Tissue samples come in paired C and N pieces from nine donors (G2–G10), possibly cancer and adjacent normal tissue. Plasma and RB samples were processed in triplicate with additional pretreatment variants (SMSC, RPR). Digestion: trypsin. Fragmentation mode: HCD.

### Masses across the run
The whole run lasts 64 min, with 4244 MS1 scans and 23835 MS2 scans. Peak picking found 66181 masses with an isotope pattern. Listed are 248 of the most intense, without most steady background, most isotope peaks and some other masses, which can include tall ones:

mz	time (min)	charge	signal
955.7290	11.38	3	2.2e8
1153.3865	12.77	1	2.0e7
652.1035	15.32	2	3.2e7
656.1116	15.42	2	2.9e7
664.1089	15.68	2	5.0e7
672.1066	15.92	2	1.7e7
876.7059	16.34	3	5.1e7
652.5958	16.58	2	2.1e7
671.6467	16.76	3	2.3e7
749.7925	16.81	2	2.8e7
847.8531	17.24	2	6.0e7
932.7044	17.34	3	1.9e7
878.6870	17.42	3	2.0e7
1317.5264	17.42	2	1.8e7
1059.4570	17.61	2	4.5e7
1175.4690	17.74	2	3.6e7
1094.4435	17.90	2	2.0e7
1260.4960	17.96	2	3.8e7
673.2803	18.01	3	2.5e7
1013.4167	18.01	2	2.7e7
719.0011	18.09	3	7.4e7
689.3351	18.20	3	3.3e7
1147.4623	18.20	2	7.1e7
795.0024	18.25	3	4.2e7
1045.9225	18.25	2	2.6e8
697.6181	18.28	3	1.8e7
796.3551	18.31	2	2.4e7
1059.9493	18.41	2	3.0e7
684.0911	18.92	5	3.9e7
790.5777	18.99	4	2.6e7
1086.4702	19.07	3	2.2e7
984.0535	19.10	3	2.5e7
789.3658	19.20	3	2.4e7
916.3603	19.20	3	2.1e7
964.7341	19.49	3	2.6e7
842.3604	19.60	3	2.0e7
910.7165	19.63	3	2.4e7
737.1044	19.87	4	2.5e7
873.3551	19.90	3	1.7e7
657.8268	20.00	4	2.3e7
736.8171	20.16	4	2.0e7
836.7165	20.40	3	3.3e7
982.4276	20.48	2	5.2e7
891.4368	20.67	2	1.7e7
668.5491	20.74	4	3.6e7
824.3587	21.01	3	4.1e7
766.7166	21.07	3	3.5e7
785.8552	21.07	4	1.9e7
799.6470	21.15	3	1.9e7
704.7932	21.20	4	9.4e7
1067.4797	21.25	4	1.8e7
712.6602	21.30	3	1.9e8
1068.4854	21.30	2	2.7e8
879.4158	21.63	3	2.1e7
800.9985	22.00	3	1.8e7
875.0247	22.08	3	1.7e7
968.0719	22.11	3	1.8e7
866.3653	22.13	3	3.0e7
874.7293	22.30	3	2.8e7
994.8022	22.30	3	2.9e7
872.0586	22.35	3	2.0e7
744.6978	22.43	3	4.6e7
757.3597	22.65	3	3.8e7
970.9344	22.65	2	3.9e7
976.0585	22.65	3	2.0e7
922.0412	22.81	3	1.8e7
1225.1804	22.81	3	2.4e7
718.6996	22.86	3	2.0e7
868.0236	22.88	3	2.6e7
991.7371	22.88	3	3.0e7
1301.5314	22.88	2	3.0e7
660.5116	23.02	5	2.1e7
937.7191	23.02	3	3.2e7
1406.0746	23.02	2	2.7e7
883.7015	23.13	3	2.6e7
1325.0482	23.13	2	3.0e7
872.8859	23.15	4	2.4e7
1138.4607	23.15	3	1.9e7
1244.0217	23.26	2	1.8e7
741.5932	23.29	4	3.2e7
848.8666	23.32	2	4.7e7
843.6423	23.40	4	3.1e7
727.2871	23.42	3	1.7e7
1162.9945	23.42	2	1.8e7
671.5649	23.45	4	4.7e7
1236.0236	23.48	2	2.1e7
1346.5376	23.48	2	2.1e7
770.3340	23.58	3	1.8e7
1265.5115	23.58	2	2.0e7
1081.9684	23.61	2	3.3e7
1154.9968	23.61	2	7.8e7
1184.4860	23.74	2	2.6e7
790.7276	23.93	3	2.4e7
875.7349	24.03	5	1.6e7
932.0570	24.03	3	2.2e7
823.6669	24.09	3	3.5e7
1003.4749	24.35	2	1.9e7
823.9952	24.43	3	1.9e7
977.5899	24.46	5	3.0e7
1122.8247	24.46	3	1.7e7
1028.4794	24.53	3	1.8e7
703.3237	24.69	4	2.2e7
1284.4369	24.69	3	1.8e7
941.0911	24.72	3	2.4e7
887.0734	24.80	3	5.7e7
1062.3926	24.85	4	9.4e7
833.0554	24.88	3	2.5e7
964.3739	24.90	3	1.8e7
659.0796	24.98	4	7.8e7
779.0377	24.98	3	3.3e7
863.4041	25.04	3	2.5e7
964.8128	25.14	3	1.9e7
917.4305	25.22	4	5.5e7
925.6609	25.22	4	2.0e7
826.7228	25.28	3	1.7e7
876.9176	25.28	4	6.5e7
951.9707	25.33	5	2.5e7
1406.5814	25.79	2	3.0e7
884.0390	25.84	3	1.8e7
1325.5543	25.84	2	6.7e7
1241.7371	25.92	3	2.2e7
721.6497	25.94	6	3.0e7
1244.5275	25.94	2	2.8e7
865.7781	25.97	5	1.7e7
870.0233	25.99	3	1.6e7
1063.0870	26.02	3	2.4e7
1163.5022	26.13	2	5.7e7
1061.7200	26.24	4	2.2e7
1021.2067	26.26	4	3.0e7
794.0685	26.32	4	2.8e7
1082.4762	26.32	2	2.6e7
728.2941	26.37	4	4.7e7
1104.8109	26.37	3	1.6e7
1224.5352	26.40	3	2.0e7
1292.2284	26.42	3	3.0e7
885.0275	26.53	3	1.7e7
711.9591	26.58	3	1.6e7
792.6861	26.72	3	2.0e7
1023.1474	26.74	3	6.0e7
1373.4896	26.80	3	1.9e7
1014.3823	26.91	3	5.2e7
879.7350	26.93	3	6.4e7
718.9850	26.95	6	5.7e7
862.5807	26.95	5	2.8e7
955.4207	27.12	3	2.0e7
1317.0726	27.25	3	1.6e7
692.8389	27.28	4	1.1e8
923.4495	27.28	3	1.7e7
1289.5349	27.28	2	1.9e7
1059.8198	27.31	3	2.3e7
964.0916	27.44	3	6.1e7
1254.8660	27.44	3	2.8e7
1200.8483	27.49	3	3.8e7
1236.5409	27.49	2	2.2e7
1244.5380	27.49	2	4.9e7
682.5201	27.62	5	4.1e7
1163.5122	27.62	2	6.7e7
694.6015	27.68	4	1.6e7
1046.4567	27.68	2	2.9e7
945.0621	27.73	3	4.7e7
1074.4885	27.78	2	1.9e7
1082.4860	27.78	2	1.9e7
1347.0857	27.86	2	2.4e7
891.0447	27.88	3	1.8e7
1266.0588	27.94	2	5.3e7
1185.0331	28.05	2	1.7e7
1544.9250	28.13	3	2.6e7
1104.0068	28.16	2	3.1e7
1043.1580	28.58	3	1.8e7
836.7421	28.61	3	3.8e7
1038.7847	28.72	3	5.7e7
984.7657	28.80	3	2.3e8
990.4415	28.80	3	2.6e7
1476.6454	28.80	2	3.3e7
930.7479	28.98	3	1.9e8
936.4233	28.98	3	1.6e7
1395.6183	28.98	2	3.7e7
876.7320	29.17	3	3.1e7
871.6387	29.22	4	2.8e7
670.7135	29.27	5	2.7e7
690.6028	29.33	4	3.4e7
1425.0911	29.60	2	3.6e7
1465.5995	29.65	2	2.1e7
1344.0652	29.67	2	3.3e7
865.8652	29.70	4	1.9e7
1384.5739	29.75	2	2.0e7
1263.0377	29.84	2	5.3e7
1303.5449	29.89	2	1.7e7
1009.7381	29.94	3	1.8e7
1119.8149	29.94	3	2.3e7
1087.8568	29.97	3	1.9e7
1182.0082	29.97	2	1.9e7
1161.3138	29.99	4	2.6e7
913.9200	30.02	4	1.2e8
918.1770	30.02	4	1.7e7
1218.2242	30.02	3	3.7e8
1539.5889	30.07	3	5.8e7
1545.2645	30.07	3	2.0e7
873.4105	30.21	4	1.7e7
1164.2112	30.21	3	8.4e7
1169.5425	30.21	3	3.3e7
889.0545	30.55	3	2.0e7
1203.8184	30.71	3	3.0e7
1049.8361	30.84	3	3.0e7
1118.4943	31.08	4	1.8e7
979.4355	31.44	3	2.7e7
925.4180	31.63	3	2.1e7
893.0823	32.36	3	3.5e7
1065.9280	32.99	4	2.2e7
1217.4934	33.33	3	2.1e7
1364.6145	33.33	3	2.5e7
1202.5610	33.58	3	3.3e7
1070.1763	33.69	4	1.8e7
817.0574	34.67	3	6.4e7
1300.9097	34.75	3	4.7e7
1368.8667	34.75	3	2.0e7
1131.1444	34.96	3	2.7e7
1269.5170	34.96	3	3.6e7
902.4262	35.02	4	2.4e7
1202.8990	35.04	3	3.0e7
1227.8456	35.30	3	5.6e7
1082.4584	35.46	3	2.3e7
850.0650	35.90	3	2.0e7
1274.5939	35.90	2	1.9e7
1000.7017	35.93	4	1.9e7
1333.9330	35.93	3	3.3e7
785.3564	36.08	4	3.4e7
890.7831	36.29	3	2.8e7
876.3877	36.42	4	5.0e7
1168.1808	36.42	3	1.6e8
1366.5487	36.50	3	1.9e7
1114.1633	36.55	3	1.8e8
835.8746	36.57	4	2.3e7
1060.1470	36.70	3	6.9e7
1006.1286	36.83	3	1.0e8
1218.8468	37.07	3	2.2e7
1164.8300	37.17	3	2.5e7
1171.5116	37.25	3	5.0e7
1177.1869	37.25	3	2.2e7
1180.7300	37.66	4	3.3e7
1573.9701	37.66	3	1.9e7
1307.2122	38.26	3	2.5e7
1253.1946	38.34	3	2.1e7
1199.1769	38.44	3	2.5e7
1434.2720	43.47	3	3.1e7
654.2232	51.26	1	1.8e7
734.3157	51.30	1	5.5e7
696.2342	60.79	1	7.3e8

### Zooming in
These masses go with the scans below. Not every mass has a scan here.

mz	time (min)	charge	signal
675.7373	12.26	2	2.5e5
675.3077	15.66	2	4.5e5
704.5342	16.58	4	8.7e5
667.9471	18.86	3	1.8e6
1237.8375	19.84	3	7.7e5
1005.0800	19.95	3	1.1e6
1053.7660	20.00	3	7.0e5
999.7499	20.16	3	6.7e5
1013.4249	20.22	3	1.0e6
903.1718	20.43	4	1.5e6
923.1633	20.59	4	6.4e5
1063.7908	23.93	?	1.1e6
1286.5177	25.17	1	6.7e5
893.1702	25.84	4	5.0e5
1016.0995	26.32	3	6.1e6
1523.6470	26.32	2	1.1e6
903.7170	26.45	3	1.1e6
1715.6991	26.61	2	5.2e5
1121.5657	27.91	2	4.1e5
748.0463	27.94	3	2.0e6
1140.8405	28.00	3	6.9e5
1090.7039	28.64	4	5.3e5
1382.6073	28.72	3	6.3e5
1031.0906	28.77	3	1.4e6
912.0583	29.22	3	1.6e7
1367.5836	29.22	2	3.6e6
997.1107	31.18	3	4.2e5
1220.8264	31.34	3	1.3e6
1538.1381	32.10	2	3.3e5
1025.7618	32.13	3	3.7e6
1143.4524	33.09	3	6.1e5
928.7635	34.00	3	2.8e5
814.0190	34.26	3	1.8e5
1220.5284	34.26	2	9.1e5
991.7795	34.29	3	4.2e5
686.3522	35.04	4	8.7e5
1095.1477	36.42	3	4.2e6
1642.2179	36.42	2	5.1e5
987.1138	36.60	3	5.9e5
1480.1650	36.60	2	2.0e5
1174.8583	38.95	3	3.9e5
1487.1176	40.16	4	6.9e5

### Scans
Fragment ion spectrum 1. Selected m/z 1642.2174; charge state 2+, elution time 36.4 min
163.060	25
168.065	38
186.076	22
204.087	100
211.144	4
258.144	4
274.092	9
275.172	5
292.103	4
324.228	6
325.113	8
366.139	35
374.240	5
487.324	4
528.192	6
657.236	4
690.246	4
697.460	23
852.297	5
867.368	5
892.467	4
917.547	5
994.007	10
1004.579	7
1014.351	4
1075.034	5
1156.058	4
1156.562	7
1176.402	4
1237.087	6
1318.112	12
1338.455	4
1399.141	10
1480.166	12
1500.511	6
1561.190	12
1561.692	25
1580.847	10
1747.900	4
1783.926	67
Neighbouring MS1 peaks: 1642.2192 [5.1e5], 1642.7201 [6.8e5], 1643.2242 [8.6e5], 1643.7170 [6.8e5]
Top candidate: IYNWSGYPLLVQK carrying about 1703 Da of N-glycan of unsettled composition
Probability: 90%
Other possibilities: nothing close
Ion assignments:
  168.065 ox HexNAc-2H2O
  186.076 ox HexNAc-H2O
  204.087 ox HexNAc
  211.144 int. PL
  258.144 y2-NH3
  275.172 y2
  324.228 int. PLL
  366.139 ox HexHexNAc
  374.240 y3
  487.324 y4
  528.192 ox Hex2HexNAc
  697.460 y6
  867.368 b7-NH3
  892.467 Y1 2+
  917.547 y8
  994.007 Y2 2+
  1004.579 y9
  1075.034 Y3 2+
  1156.058 Y4 2+
  1156.562 Y4 2+ isotope
  1237.087 Y5 2+
  1580.847 Y0
  1783.926 Y1

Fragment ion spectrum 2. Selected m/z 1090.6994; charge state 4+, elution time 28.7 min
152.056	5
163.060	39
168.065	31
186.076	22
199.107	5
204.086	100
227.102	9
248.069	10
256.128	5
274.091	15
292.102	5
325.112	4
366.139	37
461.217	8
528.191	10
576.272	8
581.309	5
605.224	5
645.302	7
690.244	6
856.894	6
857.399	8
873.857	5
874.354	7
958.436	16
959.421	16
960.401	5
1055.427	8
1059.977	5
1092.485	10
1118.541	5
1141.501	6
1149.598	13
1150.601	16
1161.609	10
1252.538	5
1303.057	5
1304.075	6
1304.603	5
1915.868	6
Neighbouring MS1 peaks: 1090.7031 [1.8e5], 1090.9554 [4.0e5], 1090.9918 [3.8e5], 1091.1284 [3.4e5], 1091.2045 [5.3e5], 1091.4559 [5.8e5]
Top candidate: no peptide assigned

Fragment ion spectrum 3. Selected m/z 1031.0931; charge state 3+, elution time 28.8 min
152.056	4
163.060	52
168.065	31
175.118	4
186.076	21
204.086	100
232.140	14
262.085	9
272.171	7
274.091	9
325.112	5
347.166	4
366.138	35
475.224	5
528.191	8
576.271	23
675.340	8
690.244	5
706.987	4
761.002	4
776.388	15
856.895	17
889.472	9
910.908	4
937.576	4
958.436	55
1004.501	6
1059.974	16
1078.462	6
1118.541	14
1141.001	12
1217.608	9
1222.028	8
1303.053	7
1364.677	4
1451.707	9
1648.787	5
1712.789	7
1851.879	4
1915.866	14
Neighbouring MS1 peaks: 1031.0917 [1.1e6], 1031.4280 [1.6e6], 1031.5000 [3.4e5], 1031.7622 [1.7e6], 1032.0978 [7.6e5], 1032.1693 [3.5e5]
Top candidate: NM[Oxidation]SFVNDLTVTQDGR with an N-glycan of about 1378 Da, composition not settled
Probability: 90%
Other possibilities: nothing close
Ion assignments:
  168.065 ox HexNAc-2H2O
  175.118 y1
  186.076 ox HexNAc-H2O
  204.086 ox HexNAc
  232.140 y2
  262.085 b2
  347.166 y3
  366.138 ox HexHexNAc
  475.224 y4
  528.191 ox Hex2HexNAc
  576.271 y5
  675.340 y6
  706.987 Y2 3+
  761.002 Y3 3+
  776.388 y7
  856.895 Y0 2+
  889.472 y8
  958.436 Y1 2+
  1004.501 y9
  1059.974 Y2 2+
  1118.541 y10
  1141.001 Y3 2+
  1217.608 y11
  1222.028 Y4 2+
  1303.053 Y5 2+
  1364.677 y12
  1451.707 y13
  1712.789 Y0
  1915.866 Y1

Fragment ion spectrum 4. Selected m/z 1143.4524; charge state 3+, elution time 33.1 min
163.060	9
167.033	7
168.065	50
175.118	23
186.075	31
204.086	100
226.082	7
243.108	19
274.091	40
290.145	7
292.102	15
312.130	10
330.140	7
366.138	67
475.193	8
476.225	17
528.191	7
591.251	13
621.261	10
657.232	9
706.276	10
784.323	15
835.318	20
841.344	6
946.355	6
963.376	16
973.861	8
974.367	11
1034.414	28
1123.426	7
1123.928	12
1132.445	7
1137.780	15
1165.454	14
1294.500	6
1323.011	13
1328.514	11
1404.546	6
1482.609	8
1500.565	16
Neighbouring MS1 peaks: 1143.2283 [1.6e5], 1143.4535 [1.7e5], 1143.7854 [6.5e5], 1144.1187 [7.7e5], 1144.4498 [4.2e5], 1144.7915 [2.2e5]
Top candidate: NQSYQYGPSSAGNGAGGGGSMGDYMAQEDDWDR
Probability: 99%
Other possibilities: nothing close
Ion assignments:
  175.118 y1
  226.082 b2-NH3
  243.108 b2
  290.145 y2
  312.130 b3-H2O
  330.140 b3
  475.193 b4-H2O
  476.225 y3
  591.251 y4
  621.261 b5
  706.276 y5
  784.323 b6
  835.318 y6
  841.344 b7
  946.355 y7-NH3
  963.376 y7
  973.861 y18 2+
  974.367 y18 2+ isotope
  1034.414 y8
  1123.426 y22 2+
  1123.928 y22 2+ isotope
  1137.780 p-NH3 3+
  1165.454 y9
  1294.500 y26 2+
  1323.011 y27 2+
  1328.514 y10
  1404.546 y28 2+
  1482.609 b15
  1500.565 y12

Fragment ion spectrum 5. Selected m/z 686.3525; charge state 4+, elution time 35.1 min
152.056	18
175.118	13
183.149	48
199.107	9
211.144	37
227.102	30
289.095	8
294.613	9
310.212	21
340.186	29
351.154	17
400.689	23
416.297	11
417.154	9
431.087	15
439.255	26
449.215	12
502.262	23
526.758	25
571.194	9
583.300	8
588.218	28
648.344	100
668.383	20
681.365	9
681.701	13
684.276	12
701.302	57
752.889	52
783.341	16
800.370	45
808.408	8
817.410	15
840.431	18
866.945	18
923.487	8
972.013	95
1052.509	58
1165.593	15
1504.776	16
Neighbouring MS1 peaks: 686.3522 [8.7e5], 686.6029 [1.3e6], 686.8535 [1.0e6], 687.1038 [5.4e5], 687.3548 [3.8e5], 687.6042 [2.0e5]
Top candidate: C[Carbamidomethyl]QQNGIVPIVEPEILPDGDHDLKR
Probability: 99%
Other possibilities: nothing close
Ion assignments:
  175.118 y1
  183.149 int. PI-CO
  199.107 int. EP-CO
  211.144 int. PI
  227.102 int. EP
  289.095 b2
  310.212 int. IVP
  340.186 int. PEI
  416.297 y3
  417.154 b3
  439.255 int. PIVE
  502.262 y13 3+
  526.758 y9 2+
  571.194 b5-NH3
  583.300 y10 2+
  588.218 b5
  648.344 y17 3+
  668.383 y5
  681.365 y18 3+
  681.701 y18 3+ isotope
  684.276 b6-NH3
  701.302 b6
  752.889 y13 2+
  783.341 b7-NH3
  800.370 b7
  808.408 y14-H2O 2+
  817.410 y14 2+
  840.431 y7
  866.945 y15 2+
  923.487 y16 2+
  972.013 y17 2+
  1052.509 y9
  1165.593 y10
  1504.776 y13

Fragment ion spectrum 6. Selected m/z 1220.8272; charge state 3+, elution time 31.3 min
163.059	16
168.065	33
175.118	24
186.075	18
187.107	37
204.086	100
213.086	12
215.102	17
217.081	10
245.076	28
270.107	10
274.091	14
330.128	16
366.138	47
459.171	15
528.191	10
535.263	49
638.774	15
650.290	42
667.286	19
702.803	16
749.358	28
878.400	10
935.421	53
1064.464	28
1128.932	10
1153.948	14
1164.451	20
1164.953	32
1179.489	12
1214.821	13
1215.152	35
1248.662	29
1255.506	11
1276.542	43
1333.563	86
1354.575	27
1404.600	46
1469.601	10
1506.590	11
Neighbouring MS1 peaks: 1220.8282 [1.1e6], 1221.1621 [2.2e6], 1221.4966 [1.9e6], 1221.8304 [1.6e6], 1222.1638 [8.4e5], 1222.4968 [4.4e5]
Top candidate: DVDEYDENKFVDEEDGGDGQAGPDEGEVDSC[Carbamidomethyl]LR
Probability: 99%
Other possibilities: nothing close
Ion assignments:
  175.118 y1
  187.107 a2
  213.086 int. PD
  215.102 b2
  217.081 int. DE-CO
  245.076 int. DE
  270.107 int. GPD
  330.128 b3
  459.171 b4
  528.191 int. PDEGE
  535.263 y4
  638.774 y11 2+
  650.290 y5
  667.286 y12 2+
  702.803 y13 2+
  749.358 y6
  878.400 y7
  935.421 y8
  1064.464 y9
  1128.932 b20 2+
  1153.948 y22 2+
  1164.451 b21 2+
  1164.953 b21 2+ isotope
  1179.489 y10
  1214.821 p-H2O 3+
  1215.152 p-NH3 3+
  1255.506 b10
  1276.542 y11
  1333.563 y12
  1354.575 b11
  1404.600 y13
  1469.601 b12

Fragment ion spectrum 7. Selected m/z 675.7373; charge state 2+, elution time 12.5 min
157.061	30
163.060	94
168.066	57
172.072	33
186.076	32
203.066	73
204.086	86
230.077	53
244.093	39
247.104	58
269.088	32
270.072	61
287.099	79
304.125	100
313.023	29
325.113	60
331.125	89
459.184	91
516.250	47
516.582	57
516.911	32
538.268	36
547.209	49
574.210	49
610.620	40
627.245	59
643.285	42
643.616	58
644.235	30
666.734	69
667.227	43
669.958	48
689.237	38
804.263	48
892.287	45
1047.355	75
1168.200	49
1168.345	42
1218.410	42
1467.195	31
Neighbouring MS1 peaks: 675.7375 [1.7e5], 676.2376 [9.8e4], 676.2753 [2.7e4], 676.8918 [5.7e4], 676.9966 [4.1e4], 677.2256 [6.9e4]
Top candidate: SDQQDDDGGEGNN
Probability: 99%
Other possibilities: nothing close
Ion assignments:
  172.072 int. GN
  203.066 b2
  230.077 y2-NH3
  244.093 int. DQ
  247.104 y2
  287.099 y3-NH3
  304.125 y3
  331.125 b3
  459.184 b4
  547.209 y6
  574.210 b5
  666.734 p-H2O 2+
  667.227 p-NH3 2+
  689.237 b6
  804.263 b7
  892.287 y9
  1047.355 b10
  1218.410 b12

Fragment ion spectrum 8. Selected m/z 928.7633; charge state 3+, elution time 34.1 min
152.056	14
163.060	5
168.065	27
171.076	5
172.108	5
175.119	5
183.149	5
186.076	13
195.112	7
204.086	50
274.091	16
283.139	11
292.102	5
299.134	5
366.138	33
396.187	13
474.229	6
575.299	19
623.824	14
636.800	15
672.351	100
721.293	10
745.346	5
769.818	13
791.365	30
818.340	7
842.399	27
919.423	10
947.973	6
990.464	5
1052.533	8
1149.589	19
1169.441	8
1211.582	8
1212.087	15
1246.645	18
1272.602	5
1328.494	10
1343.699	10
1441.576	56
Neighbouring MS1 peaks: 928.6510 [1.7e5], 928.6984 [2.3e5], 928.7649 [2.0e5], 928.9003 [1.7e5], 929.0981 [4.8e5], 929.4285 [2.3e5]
Top candidate: DSNDSASQHQEELPPPPLPPGWEEK
Probability: 90%
Other possibilities: nothing close
Ion assignments:
  195.112 int. PP
  575.299 y10 2+
  623.824 y11 2+
  672.351 y12 2+
  721.293 b13 2+
  745.346 y6
  769.818 b14 2+
  818.340 b15 2+
  842.399 y7
  1052.533 y9
  1149.589 y10
  1246.645 y11
  1328.494 b12
  1343.699 y12
  1441.576 b13

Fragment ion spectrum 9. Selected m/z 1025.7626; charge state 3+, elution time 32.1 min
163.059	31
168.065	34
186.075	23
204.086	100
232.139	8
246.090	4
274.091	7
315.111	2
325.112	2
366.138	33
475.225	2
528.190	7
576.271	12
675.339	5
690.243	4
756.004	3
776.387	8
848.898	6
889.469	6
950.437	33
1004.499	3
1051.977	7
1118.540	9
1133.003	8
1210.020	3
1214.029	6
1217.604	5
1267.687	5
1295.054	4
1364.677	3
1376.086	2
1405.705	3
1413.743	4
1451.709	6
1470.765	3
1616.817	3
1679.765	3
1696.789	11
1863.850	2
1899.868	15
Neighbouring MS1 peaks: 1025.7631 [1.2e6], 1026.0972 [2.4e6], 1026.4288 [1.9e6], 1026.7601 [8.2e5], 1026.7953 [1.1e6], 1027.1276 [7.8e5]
Top candidate: NMSFVNDLTVTQDGR carrying about 1378 Da of N-glycan of unsettled composition
Probability: 90%
Other possibilities: nothing close
Ion assignments:
  168.065 ox HexNAc-2H2O
  186.075 ox HexNAc-H2O
  204.086 ox HexNAc
  232.139 y2
  246.090 b2
  315.111 b3-H2O
  366.138 ox HexHexNAc
  475.225 y4
  528.190 ox Hex2HexNAc
  576.271 y5
  675.339 y6
  776.387 y7
  848.898 Y0 2+
  889.469 y8
  950.437 Y1 2+
  1004.499 y9
  1051.977 Y2 2+
  1118.540 y10
  1133.003 Y3 2+
  1214.029 Y4 2+
  1217.604 y11
  1295.054 Y5 2+
  1364.677 y12
  1451.709 y13
  1696.789 Y0
  1899.868 Y1

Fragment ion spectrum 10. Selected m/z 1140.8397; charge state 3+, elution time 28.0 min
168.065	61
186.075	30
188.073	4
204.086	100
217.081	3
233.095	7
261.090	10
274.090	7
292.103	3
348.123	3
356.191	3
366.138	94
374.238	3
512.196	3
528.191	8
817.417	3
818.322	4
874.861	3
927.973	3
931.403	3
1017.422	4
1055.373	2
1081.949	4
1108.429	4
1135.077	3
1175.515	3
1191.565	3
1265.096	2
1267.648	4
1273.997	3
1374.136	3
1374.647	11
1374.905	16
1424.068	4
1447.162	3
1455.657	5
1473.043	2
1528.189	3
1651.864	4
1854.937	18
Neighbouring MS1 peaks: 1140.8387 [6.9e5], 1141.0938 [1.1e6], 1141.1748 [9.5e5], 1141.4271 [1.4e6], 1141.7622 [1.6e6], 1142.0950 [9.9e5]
Top candidate: no reliable match

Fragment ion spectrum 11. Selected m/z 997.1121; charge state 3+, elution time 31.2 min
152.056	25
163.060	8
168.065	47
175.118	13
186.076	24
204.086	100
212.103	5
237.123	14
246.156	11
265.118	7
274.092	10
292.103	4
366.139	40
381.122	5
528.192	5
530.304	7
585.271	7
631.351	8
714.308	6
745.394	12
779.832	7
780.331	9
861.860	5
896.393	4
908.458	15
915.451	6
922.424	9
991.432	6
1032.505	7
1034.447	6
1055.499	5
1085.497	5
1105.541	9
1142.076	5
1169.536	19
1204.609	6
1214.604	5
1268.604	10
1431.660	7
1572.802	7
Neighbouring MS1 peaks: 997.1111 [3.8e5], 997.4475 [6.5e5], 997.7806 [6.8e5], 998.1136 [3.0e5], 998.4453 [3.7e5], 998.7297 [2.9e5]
Top candidate: TYGQGSGTAVYNNNMYVNM[Oxidation]YNTGNIAR
Probability: 99%
Other possibilities: nothing close
Ion assignments:
  175.118 y1
  237.123 a2
  246.156 y2
  265.118 b2
  530.304 y5
  585.271 y10 2+
  631.351 y6
  745.394 y7
  908.458 y8
  922.424 b10
  991.432 p-NH3 3+
  1034.447 y17 2+
  1055.499 y9
  1085.497 b11
  1105.541 y10-CH4SO
  1169.536 y10
  1204.609 y11-CH4SO
  1268.604 y11
  1431.660 y12

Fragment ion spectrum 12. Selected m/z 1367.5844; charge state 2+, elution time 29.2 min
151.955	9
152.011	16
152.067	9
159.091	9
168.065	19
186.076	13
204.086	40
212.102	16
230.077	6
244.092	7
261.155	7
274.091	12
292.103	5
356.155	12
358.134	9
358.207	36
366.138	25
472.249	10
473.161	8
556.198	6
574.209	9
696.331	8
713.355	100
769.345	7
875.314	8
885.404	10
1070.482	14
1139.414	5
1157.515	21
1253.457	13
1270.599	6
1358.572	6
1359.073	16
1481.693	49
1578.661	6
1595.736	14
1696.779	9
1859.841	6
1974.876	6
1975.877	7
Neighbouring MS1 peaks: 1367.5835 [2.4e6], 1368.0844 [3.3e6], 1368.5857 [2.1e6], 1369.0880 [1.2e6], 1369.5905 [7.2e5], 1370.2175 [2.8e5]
Top candidate: NDQDTWDYTNPNLSGQGDPGSNPNK
Probability: 99%
Other possibilities: nothing close
Ion assignments:
  159.091 imm(W)
  212.102 int. NP
  230.077 b2
  244.092 int. DQ
  261.155 y2
  356.155 int. PGSN
  358.134 b3
  358.207 y3
  472.249 y4
  473.161 b4
  556.198 b5-H2O
  574.209 b5
  696.331 y7-NH3
  713.355 y7
  875.314 b7
  885.404 y9
  1070.482 y11
  1139.414 b9
  1157.515 y12
  1253.457 b10
  1270.599 y13
  1358.572 p-H2O 2+
  1359.073 p-NH3 2+
  1481.693 y15
  1595.736 y16
  1696.779 y17
  1859.841 y18
  1974.876 y19
  1975.877 y19 isotope

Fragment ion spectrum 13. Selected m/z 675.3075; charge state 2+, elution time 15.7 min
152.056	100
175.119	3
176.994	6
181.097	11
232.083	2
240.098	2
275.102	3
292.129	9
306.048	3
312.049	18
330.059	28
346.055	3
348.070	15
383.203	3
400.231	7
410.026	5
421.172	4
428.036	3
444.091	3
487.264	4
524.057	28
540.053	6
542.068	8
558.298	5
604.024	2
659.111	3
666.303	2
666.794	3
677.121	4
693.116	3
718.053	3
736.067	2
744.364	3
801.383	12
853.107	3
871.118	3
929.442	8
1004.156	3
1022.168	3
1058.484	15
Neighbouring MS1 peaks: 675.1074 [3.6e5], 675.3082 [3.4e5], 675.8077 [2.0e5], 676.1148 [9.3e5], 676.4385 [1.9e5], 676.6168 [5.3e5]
Top candidate: YQEQGGEASPQR
Probability: 99%
Other possibilities: nothing close
Ion assignments:
  175.119 y1
  275.102 b2-NH3
  292.129 b2
  383.203 y3-NH3
  400.231 y3
  421.172 b3
  487.264 y4
  558.298 y5
  666.303 p-H2O 2+
  666.794 p-NH3 2+
  744.364 y7
  801.383 y8
  929.442 y9
  1058.484 y10

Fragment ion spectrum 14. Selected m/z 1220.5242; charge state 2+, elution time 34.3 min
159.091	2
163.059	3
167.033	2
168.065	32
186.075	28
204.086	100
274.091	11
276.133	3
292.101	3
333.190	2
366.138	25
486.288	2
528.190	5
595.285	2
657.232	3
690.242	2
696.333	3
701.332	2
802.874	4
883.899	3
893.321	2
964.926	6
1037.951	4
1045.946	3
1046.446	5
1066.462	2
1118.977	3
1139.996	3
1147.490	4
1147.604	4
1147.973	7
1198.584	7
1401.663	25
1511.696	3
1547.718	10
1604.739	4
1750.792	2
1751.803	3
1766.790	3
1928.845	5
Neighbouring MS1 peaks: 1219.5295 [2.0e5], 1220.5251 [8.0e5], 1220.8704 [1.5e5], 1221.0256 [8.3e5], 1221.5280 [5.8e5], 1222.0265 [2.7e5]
Top candidate: FQNITDFWK plus an N-glycan near 1241 Da; its composition is open
Probability: 90%
Other possibilities: nothing close
Ion assignments:
  159.091 imm(W)
  168.065 ox HexNAc-2H2O
  186.075 ox HexNAc-H2O
  204.086 ox HexNAc
  276.133 b2
  333.190 y2
  366.138 ox HexHexNAc
  528.190 ox Hex2HexNAc
  595.285 y4
  696.333 y5
  701.332 b6-H2O
  802.874 Y2 2+
  883.899 Y3 2+
  964.926 Y4 2+
  1045.946 Y5 2+
  1046.446 Y5 2+ isotope
  1198.584 Y0
  1401.663 Y1
  1547.718 Y1+Fuc
  1604.739 Y2
  1750.792 Y2+Fuc
  1751.803 Y2+Fuc isotope
  1766.790 Y3
  1928.845 Y4

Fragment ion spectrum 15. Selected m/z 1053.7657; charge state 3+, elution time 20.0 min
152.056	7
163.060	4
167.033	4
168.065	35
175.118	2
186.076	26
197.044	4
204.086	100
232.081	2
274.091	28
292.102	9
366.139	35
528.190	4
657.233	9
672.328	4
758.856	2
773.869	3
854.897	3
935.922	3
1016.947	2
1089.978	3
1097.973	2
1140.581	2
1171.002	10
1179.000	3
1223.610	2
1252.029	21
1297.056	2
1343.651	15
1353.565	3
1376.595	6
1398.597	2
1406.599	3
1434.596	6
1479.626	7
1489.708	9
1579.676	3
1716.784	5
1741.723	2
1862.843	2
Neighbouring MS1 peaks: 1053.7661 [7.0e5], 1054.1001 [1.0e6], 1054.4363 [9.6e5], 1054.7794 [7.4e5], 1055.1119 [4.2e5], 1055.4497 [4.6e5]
Top candidate: no reliable match

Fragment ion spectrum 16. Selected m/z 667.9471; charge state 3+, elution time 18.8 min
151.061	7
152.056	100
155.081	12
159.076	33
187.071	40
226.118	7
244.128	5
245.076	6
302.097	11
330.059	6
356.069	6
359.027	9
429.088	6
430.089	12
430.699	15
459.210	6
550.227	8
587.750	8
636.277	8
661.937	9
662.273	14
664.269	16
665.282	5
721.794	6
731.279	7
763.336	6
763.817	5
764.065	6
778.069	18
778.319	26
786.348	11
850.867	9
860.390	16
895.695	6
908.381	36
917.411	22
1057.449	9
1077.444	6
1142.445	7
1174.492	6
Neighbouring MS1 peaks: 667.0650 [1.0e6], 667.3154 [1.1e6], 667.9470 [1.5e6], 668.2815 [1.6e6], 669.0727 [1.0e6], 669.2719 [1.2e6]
Top candidate: GEDEDKGPPC[Carbamidomethyl]GPVNC[Carbamidomethyl]NEK
Probability: 99%
Other possibilities: nothing close
Ion assignments:
  155.081 int. GP
  159.076 a2
  187.071 b2
  244.128 int. DK
  245.076 int. ED
  302.097 b3
  430.699 y7 2+
  459.210 y8 2+
  550.227 y4
  587.750 y10 2+
  636.277 y11 2+
  661.937 p-H2O 3+
  662.273 p-NH3 3+
  664.269 y5
  731.279 b7
  763.336 y6
  786.348 y14 2+
  850.867 y15 2+
  860.390 y7
  908.381 y16 2+
  917.411 y8
  1077.444 y9
  1142.445 b11
  1174.492 y10

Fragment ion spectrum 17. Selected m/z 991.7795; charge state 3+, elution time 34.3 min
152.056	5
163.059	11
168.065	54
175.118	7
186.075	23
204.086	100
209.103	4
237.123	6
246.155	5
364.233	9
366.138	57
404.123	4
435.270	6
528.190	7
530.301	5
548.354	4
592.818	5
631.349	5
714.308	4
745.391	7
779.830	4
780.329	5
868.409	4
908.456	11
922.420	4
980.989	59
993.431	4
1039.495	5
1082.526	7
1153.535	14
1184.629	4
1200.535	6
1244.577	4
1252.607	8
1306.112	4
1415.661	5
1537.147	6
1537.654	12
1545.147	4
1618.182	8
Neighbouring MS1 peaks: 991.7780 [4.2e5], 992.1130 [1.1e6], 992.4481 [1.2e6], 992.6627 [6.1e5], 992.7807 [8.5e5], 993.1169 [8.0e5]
Relative to scan 11, the neutral mass is about 16.00 Da lighter. The peaks in common include that scan's b10, y1, y2, y5, y6, y7 and y8. Moved by the same mass: that scan's y9 to 1039.495, y10 to 1153.535, y11 to 1252.607, y12 to 1415.661.
Top candidate: TYGQGSGTAVYNNNMYVNMYNTGNIAR
Probability: 90%
Other possibilities: nothing close
Ion assignments:
  175.118 y1
  237.123 a2
  246.155 y2
  530.301 y5
  631.349 y6
  745.391 y7
  908.456 y8
  922.420 b10
  1039.495 y9
  1153.535 y10
  1252.607 y11
  1415.661 y12

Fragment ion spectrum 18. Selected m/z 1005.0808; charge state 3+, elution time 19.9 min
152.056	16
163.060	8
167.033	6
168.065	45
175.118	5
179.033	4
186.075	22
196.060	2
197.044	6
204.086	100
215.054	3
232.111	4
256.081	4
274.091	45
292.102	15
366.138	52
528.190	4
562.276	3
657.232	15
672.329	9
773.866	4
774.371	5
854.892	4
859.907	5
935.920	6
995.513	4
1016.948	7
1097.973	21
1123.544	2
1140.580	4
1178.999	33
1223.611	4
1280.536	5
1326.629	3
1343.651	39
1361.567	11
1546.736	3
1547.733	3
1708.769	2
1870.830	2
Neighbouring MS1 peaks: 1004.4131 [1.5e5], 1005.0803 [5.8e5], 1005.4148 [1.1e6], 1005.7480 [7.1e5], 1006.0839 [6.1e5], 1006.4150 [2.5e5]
Top candidate: no confident match

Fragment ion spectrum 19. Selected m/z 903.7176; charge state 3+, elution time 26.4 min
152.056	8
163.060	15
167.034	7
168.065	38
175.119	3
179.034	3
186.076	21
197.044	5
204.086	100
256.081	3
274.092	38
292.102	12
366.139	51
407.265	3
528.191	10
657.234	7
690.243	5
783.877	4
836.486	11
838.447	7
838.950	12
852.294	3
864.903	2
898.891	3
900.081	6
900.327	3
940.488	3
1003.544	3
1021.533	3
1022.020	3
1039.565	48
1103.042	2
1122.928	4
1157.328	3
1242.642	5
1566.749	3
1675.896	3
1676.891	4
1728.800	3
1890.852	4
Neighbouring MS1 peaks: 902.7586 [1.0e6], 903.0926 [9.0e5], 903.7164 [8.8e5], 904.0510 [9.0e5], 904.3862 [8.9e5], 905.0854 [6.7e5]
Top candidate: no confident match

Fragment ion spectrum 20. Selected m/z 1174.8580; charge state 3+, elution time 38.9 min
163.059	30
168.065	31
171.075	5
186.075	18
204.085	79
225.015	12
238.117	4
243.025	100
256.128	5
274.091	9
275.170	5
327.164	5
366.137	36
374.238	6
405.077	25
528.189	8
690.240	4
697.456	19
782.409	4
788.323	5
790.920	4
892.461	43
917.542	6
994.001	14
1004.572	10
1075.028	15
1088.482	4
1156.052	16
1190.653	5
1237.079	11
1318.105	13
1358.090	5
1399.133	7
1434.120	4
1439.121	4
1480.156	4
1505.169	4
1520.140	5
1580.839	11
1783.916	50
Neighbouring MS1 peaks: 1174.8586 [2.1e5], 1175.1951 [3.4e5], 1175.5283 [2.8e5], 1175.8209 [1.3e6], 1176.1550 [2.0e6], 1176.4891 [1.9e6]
Top candidate: IYNWSGYPLLVQK plus an N-glycan near 1940 Da; its composition is open, taking the precursor as the M+2 isotope peak
Probability: 90%
Other possibilities: nothing close
Ion assignments:
  168.065 ox HexNAc-2H2O
  186.075 ox HexNAc-H2O
  204.085 ox HexNAc
  275.170 y2
  366.137 ox HexHexNAc
  374.238 y3
  528.189 ox Hex2HexNAc
  697.456 y6
  790.920 Y0 2+
  892.461 Y1 2+
  917.542 y8
  994.001 Y2 2+
  1004.572 y9
  1075.028 Y3 2+
  1156.052 Y4 2+
  1190.653 y10
  1237.079 Y5 2+
  1580.839 Y0
  1783.916 Y1

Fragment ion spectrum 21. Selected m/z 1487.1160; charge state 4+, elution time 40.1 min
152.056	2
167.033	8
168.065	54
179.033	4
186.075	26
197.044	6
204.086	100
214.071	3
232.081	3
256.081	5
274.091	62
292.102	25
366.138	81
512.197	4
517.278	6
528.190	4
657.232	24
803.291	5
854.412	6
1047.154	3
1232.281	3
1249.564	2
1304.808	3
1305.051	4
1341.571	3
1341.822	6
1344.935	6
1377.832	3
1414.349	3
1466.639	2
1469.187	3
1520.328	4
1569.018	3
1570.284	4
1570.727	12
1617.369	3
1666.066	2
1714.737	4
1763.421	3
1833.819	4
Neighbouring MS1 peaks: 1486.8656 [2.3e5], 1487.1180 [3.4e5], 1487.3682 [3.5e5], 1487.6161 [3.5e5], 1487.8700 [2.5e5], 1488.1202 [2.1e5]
Top candidate: unassigned

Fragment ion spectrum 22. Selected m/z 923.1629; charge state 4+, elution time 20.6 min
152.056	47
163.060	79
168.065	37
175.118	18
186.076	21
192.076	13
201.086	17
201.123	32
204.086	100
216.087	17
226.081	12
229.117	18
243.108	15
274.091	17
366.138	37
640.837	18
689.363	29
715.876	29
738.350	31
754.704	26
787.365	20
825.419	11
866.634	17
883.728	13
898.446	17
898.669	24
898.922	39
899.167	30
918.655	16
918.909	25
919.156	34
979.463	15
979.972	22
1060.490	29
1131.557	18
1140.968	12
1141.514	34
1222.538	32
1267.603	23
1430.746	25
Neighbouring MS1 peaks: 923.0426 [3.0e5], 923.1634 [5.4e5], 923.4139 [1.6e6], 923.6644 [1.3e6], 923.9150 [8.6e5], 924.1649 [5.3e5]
Top candidate: EVAENQQNQSSDPEEEKGSQPPPAAESQS[Phospho]SLRR
Probability: 20%
Other possibilities: EVAENQQNQSSDPEEEKGSQPPPAAESQSS[Phospho]LRR [20%]; EVAENQQNQSSDPEEEKGSQPPPAAES[Phospho]QSSLRR [15%]
Positional isomers that this scan does not fully resolve.
Ion assignments, taking the likeliest candidate:
  175.118 y1
  201.123 a2
  229.117 b2
  640.837 y12-H3PO4 2+
  689.363 y13-H3PO4 2+
  738.350 y13 2+
  787.365 y21 3+
  825.419 y16-H3PO4 2+
  883.728 y24 3+
  898.669 p-H3PO4 4+
  898.922 p-H3PO4 4+ isotope
  899.167 p-H3PO4 4+ 2nd isotope
  918.655 p-H2O 4+
  918.909 p-NH3 4+
  919.156 p-NH3 4+ isotope
  1131.557 y21-H3PO4 2+

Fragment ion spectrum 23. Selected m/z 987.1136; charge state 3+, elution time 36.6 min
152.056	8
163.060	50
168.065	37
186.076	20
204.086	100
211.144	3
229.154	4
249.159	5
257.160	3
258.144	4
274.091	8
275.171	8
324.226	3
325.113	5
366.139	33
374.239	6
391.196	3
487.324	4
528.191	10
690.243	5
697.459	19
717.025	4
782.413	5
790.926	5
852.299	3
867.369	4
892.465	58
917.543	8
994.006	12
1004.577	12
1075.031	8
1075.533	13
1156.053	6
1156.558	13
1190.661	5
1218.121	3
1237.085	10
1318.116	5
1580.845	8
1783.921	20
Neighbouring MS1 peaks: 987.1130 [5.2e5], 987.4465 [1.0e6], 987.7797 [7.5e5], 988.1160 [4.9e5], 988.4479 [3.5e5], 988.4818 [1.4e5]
Top candidate: IYNWSGYPLLVQK plus an N-glycan near 1378 Da; its composition is open
Probability: 90%
Other possibilities: nothing close
Ion assignments:
  168.065 ox HexNAc-2H2O
  186.076 ox HexNAc-H2O
  204.086 ox HexNAc
  211.144 int. PL
  249.159 a2
  257.160 y2-H2O
  258.144 y2-NH3
  275.171 y2
  324.226 int. PLL
  366.139 ox HexHexNAc
  374.239 y3
  391.196 b3
  487.324 y4
  528.191 ox Hex2HexNAc
  697.459 y6
  717.025 Y3 3+
  790.926 Y0 2+
  867.369 b7-NH3
  892.465 Y1 2+
  917.543 y8
  994.006 Y2 2+
  1004.577 y9
  1075.031 Y3 2+
  1075.533 Y3 2+ isotope
  1156.053 Y4 2+
  1156.558 Y4 2+ isotope
  1190.661 y10
  1237.085 Y5 2+
  1580.845 Y0
  1783.921 Y1

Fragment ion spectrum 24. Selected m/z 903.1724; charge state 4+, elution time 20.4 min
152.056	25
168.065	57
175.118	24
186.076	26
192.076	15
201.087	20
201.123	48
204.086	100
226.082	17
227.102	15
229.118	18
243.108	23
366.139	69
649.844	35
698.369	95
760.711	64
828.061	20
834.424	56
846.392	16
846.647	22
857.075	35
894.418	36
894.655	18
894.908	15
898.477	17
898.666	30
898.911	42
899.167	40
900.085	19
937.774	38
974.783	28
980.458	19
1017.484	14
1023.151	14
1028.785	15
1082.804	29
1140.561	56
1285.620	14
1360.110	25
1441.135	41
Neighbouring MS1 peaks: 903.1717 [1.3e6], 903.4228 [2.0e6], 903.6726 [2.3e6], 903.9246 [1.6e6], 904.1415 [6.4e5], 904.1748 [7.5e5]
Top candidate: EVAENQQNQSSDPEEEKGSQPPPAAESQSSLRR
Probability: 90%
Other possibilities: nothing close
Ion assignments:
  175.118 y1
  201.087 int. AE
  201.123 a2
  227.102 int. PE
  229.118 b2
  243.108 int. NQ
  649.844 y12 2+
  698.369 y13 2+
  760.711 y21 3+
  828.061 y23 3+
  834.424 y16 2+
  857.075 y24 3+
  898.477 y17 2+
  898.666 p-H2O 4+
  898.911 p-NH3 4+
  899.167 p-NH3 4+ isotope
  937.774 y26 3+
  980.458 y27 3+
  1023.151 y28 3+
  1140.561 y21 2+

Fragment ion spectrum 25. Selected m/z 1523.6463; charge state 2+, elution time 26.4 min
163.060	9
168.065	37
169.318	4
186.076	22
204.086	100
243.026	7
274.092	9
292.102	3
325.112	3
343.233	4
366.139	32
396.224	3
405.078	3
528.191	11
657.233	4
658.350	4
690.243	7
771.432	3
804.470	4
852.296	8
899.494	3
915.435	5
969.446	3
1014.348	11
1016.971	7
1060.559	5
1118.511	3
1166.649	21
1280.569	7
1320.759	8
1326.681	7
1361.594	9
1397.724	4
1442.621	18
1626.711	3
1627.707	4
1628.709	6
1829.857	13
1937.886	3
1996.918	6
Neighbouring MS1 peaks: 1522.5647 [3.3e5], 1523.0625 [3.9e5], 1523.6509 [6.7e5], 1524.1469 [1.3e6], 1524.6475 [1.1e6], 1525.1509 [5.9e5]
Top candidate: NC[Carbamidomethyl]SAAC[Carbamidomethyl]PGLQLSNNPVK, glycosylated (about 1216 Da of glycan, composition uncertain)
Probability: 90%
Other possibilities: nothing close
Ion assignments:
  168.065 ox HexNAc-2H2O
  186.076 ox HexNAc-H2O
  204.086 ox HexNAc
  343.233 y3
  366.139 ox HexHexNAc
  396.224 int. PGLQ
  528.191 ox Hex2HexNAc
  658.350 y6
  771.432 y7
  899.494 y8
  915.435 Y0 2+
  1016.971 Y1 2+
  1118.511 Y2 2+
  1166.649 y11
  1280.569 Y4 2+
  1326.681 y12
  1361.594 Y5 2+
  1397.724 y13
  1829.857 Y0

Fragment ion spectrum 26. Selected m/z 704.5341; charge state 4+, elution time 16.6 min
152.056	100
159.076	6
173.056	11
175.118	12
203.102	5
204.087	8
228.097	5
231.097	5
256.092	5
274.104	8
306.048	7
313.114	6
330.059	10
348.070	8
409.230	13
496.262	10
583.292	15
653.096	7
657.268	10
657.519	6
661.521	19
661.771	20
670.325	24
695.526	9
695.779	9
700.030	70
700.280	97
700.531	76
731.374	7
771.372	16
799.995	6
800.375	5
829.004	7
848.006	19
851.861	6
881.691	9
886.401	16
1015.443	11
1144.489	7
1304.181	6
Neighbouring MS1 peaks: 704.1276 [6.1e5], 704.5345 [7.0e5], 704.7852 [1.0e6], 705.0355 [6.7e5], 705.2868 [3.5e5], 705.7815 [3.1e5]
Top candidate: GDTGSQEGDHEPSGSETEEDTSSSPHR
Probability: 99%
Other possibilities: nothing close
Ion assignments:
  159.076 int. TG
  173.056 b2
  175.118 y1
  203.102 int. ET-CO
  231.097 int. ET
  256.092 b3-H2O
  274.104 b3
  313.114 b4-H2O
  409.230 y3
  496.262 y4
  583.292 y5
  661.521 y25 4+
  661.771 y25 4+ isotope
  670.325 y6
  700.030 p-H2O 4+
  700.280 p-NH3 4+
  700.531 p-NH3 4+ isotope
  771.372 y7
  799.995 y22 3+
  829.004 y23 3+
  848.006 y24 3+
  851.861 y16 2+
  881.691 y25 3+
  886.401 y8
  1015.443 y9
  1144.489 y10

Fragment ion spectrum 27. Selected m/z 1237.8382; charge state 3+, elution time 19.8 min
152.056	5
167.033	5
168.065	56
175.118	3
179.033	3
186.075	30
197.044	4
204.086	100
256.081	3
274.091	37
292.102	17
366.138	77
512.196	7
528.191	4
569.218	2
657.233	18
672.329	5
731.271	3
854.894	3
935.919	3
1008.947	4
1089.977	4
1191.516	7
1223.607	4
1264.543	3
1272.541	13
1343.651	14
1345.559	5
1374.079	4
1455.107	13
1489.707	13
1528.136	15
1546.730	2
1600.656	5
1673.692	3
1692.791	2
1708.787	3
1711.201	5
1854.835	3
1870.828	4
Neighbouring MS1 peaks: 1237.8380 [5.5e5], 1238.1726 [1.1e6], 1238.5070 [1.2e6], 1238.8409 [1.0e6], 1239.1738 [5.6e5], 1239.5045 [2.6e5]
Top candidate: unknown

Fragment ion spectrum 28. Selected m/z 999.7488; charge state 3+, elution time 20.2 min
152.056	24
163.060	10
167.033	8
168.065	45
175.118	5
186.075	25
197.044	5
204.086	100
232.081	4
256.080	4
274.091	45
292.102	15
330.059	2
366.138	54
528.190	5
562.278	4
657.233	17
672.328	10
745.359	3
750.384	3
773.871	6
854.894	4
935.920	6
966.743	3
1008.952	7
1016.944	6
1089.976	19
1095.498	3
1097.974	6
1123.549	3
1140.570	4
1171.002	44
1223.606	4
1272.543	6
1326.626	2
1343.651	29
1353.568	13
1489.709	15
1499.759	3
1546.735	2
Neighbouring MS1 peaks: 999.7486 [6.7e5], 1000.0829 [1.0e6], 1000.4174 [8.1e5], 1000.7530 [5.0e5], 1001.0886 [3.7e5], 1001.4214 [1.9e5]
Top candidate: unknown

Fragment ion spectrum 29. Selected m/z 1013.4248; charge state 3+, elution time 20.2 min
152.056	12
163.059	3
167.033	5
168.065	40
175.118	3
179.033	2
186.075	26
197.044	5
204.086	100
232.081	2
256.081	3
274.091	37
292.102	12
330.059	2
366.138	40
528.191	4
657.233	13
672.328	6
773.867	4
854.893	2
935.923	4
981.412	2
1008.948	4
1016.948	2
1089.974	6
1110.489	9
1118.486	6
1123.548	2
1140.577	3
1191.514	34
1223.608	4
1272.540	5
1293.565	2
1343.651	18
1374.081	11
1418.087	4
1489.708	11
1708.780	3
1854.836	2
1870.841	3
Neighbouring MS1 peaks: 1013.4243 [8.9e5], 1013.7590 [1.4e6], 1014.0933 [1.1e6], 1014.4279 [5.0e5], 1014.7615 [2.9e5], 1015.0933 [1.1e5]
Top candidate: unassigned

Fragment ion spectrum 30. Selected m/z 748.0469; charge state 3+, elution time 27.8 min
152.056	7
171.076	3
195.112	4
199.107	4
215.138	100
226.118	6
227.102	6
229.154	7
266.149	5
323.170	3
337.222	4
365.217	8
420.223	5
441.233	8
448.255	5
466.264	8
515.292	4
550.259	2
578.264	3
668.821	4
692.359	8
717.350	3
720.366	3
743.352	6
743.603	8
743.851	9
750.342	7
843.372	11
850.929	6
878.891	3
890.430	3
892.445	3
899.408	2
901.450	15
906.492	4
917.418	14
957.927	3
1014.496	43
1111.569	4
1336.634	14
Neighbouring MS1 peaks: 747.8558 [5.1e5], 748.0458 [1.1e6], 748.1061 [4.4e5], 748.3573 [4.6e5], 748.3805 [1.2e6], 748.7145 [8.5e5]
Top candidate: GGPQPQHSQPPPQPPAVTPEPV
Probability: 90%
Other possibilities: nothing close
Ion assignments:
  195.112 int. PP
  199.107 int. TP
  215.138 y2
  226.118 int. PQ
  227.102 int. PE
  266.149 int. PPA
  323.170 int. PQP
  365.217 int. PPAV
  420.223 int. QPPP
  441.233 y4
  466.264 int. PPAVT
  578.264 int. PQHSQ
  668.821 b13 2+
  717.350 b14 2+
  850.929 b17 2+
  892.445 b18-H2O 2+
  899.408 b9-H2O
  901.450 b18 2+
  906.492 y9
  917.418 b9
  1014.496 b20 2+
  1336.634 b13

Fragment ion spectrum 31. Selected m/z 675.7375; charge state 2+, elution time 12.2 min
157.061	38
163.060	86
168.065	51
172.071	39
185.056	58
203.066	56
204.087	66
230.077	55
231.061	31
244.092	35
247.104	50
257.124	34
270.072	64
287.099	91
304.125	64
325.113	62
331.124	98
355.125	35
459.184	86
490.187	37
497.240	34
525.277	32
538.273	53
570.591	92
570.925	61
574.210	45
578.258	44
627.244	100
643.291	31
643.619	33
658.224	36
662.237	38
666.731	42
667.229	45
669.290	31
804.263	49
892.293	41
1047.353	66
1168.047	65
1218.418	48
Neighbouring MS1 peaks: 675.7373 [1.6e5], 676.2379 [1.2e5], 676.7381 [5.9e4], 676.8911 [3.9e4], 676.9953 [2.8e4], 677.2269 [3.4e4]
Same precursor as scan 7 and at about the same time. The peaks in common include that scan's b4, b5, b7, b10, b12, y2, y3 and y9.
Top candidate: SDQQDDDGGEGNN
Probability: 99%
Other possibilities: nothing close
Ion assignments:
  172.071 int. GN
  185.056 b2-H2O
  203.066 b2
  230.077 y2-NH3
  231.061 int. DD
  244.092 int. DQ
  247.104 y2
  257.124 int. QQ
  287.099 y3-NH3
  304.125 y3
  331.124 b3
  459.184 b4
  490.187 y5
  574.210 b5
  662.237 y7
  666.731 p-H2O 2+
  667.229 p-NH3 2+
  804.263 b7
  892.293 y9
  1047.353 b10
  1218.418 b12

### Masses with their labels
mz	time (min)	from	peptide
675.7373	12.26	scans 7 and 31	SDQQDDDGGEGNN
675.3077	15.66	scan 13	YQEQGGEASPQR
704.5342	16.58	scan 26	GDTGSQEGDHEPSGSETEEDTSSSPHR
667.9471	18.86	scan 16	GEDEDKGPPC[Carbamidomethyl]GPVNC[Carbamidomethyl]NEK
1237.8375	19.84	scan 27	not assigned
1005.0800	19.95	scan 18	not assigned
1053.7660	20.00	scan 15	not assigned
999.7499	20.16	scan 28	not assigned
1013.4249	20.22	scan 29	not assigned
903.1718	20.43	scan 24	EVAENQQNQSSDPEEEKGSQPPPAAESQSSLRR
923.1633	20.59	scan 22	EVAENQQNQSSDPEEEKGSQPPPAAESQS[Phospho]SLRR (only a guess)
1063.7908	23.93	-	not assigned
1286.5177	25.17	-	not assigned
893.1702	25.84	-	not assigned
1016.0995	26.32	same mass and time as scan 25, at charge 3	NC[Carbamidomethyl]SAAC[Carbamidomethyl]PGLQLSNNPVK with an N-glycan of about 1216 Da, composition not settled
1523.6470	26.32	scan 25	NC[Carbamidomethyl]SAAC[Carbamidomethyl]PGLQLSNNPVK carrying about 1216 Da of N-glycan of unsettled composition
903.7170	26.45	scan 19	not assigned
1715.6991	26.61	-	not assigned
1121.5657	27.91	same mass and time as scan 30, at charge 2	GGPQPQHSQPPPQPPAVTPEPV
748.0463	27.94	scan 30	GGPQPQHSQPPPQPPAVTPEPV
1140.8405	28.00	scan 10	not assigned
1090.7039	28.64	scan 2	not assigned
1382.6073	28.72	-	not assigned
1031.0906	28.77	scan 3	NM[Oxidation]SFVNDLTVTQDGR, glycosylated (about 1378 Da of glycan, composition uncertain)
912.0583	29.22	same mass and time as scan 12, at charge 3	NDQDTWDYTNPNLSGQGDPGSNPNK
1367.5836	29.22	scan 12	NDQDTWDYTNPNLSGQGDPGSNPNK
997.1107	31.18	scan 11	TYGQGSGTAVYNNNMYVNM[Oxidation]YNTGNIAR
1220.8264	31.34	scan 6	DVDEYDENKFVDEEDGGDGQAGPDEGEVDSC[Carbamidomethyl]LR
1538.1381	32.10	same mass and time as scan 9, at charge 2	NMSFVNDLTVTQDGR with an N-glycan of about 1378 Da, composition not settled
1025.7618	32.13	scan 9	NMSFVNDLTVTQDGR plus an N-glycan near 1378 Da; its composition is open
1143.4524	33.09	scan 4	NQSYQYGPSSAGNGAGGGGSMGDYMAQEDDWDR
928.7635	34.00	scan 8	DSNDSASQHQEELPPPPLPPGWEEK
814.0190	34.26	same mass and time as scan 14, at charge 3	FQNITDFWK plus an N-glycan near 1241 Da; its composition is open
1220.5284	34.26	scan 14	FQNITDFWK with an N-glycan of about 1241 Da, composition not settled
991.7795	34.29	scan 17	TYGQGSGTAVYNNNMYVNMYNTGNIAR
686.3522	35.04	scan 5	C[Carbamidomethyl]QQNGIVPIVEPEILPDGDHDLKR
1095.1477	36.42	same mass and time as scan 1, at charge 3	IYNWSGYPLLVQK with an N-glycan of about 1703 Da, composition not settled
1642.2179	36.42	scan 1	IYNWSGYPLLVQK with an N-glycan of about 1703 Da, composition not settled
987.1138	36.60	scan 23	IYNWSGYPLLVQK plus an N-glycan near 1378 Da; its composition is open
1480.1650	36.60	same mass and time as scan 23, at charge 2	IYNWSGYPLLVQK carrying about 1378 Da of N-glycan of unsettled composition
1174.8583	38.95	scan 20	IYNWSGYPLLVQK carrying about 1940 Da of N-glycan of unsettled composition, taking the precursor as the M+2 isotope peak
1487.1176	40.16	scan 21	not assigned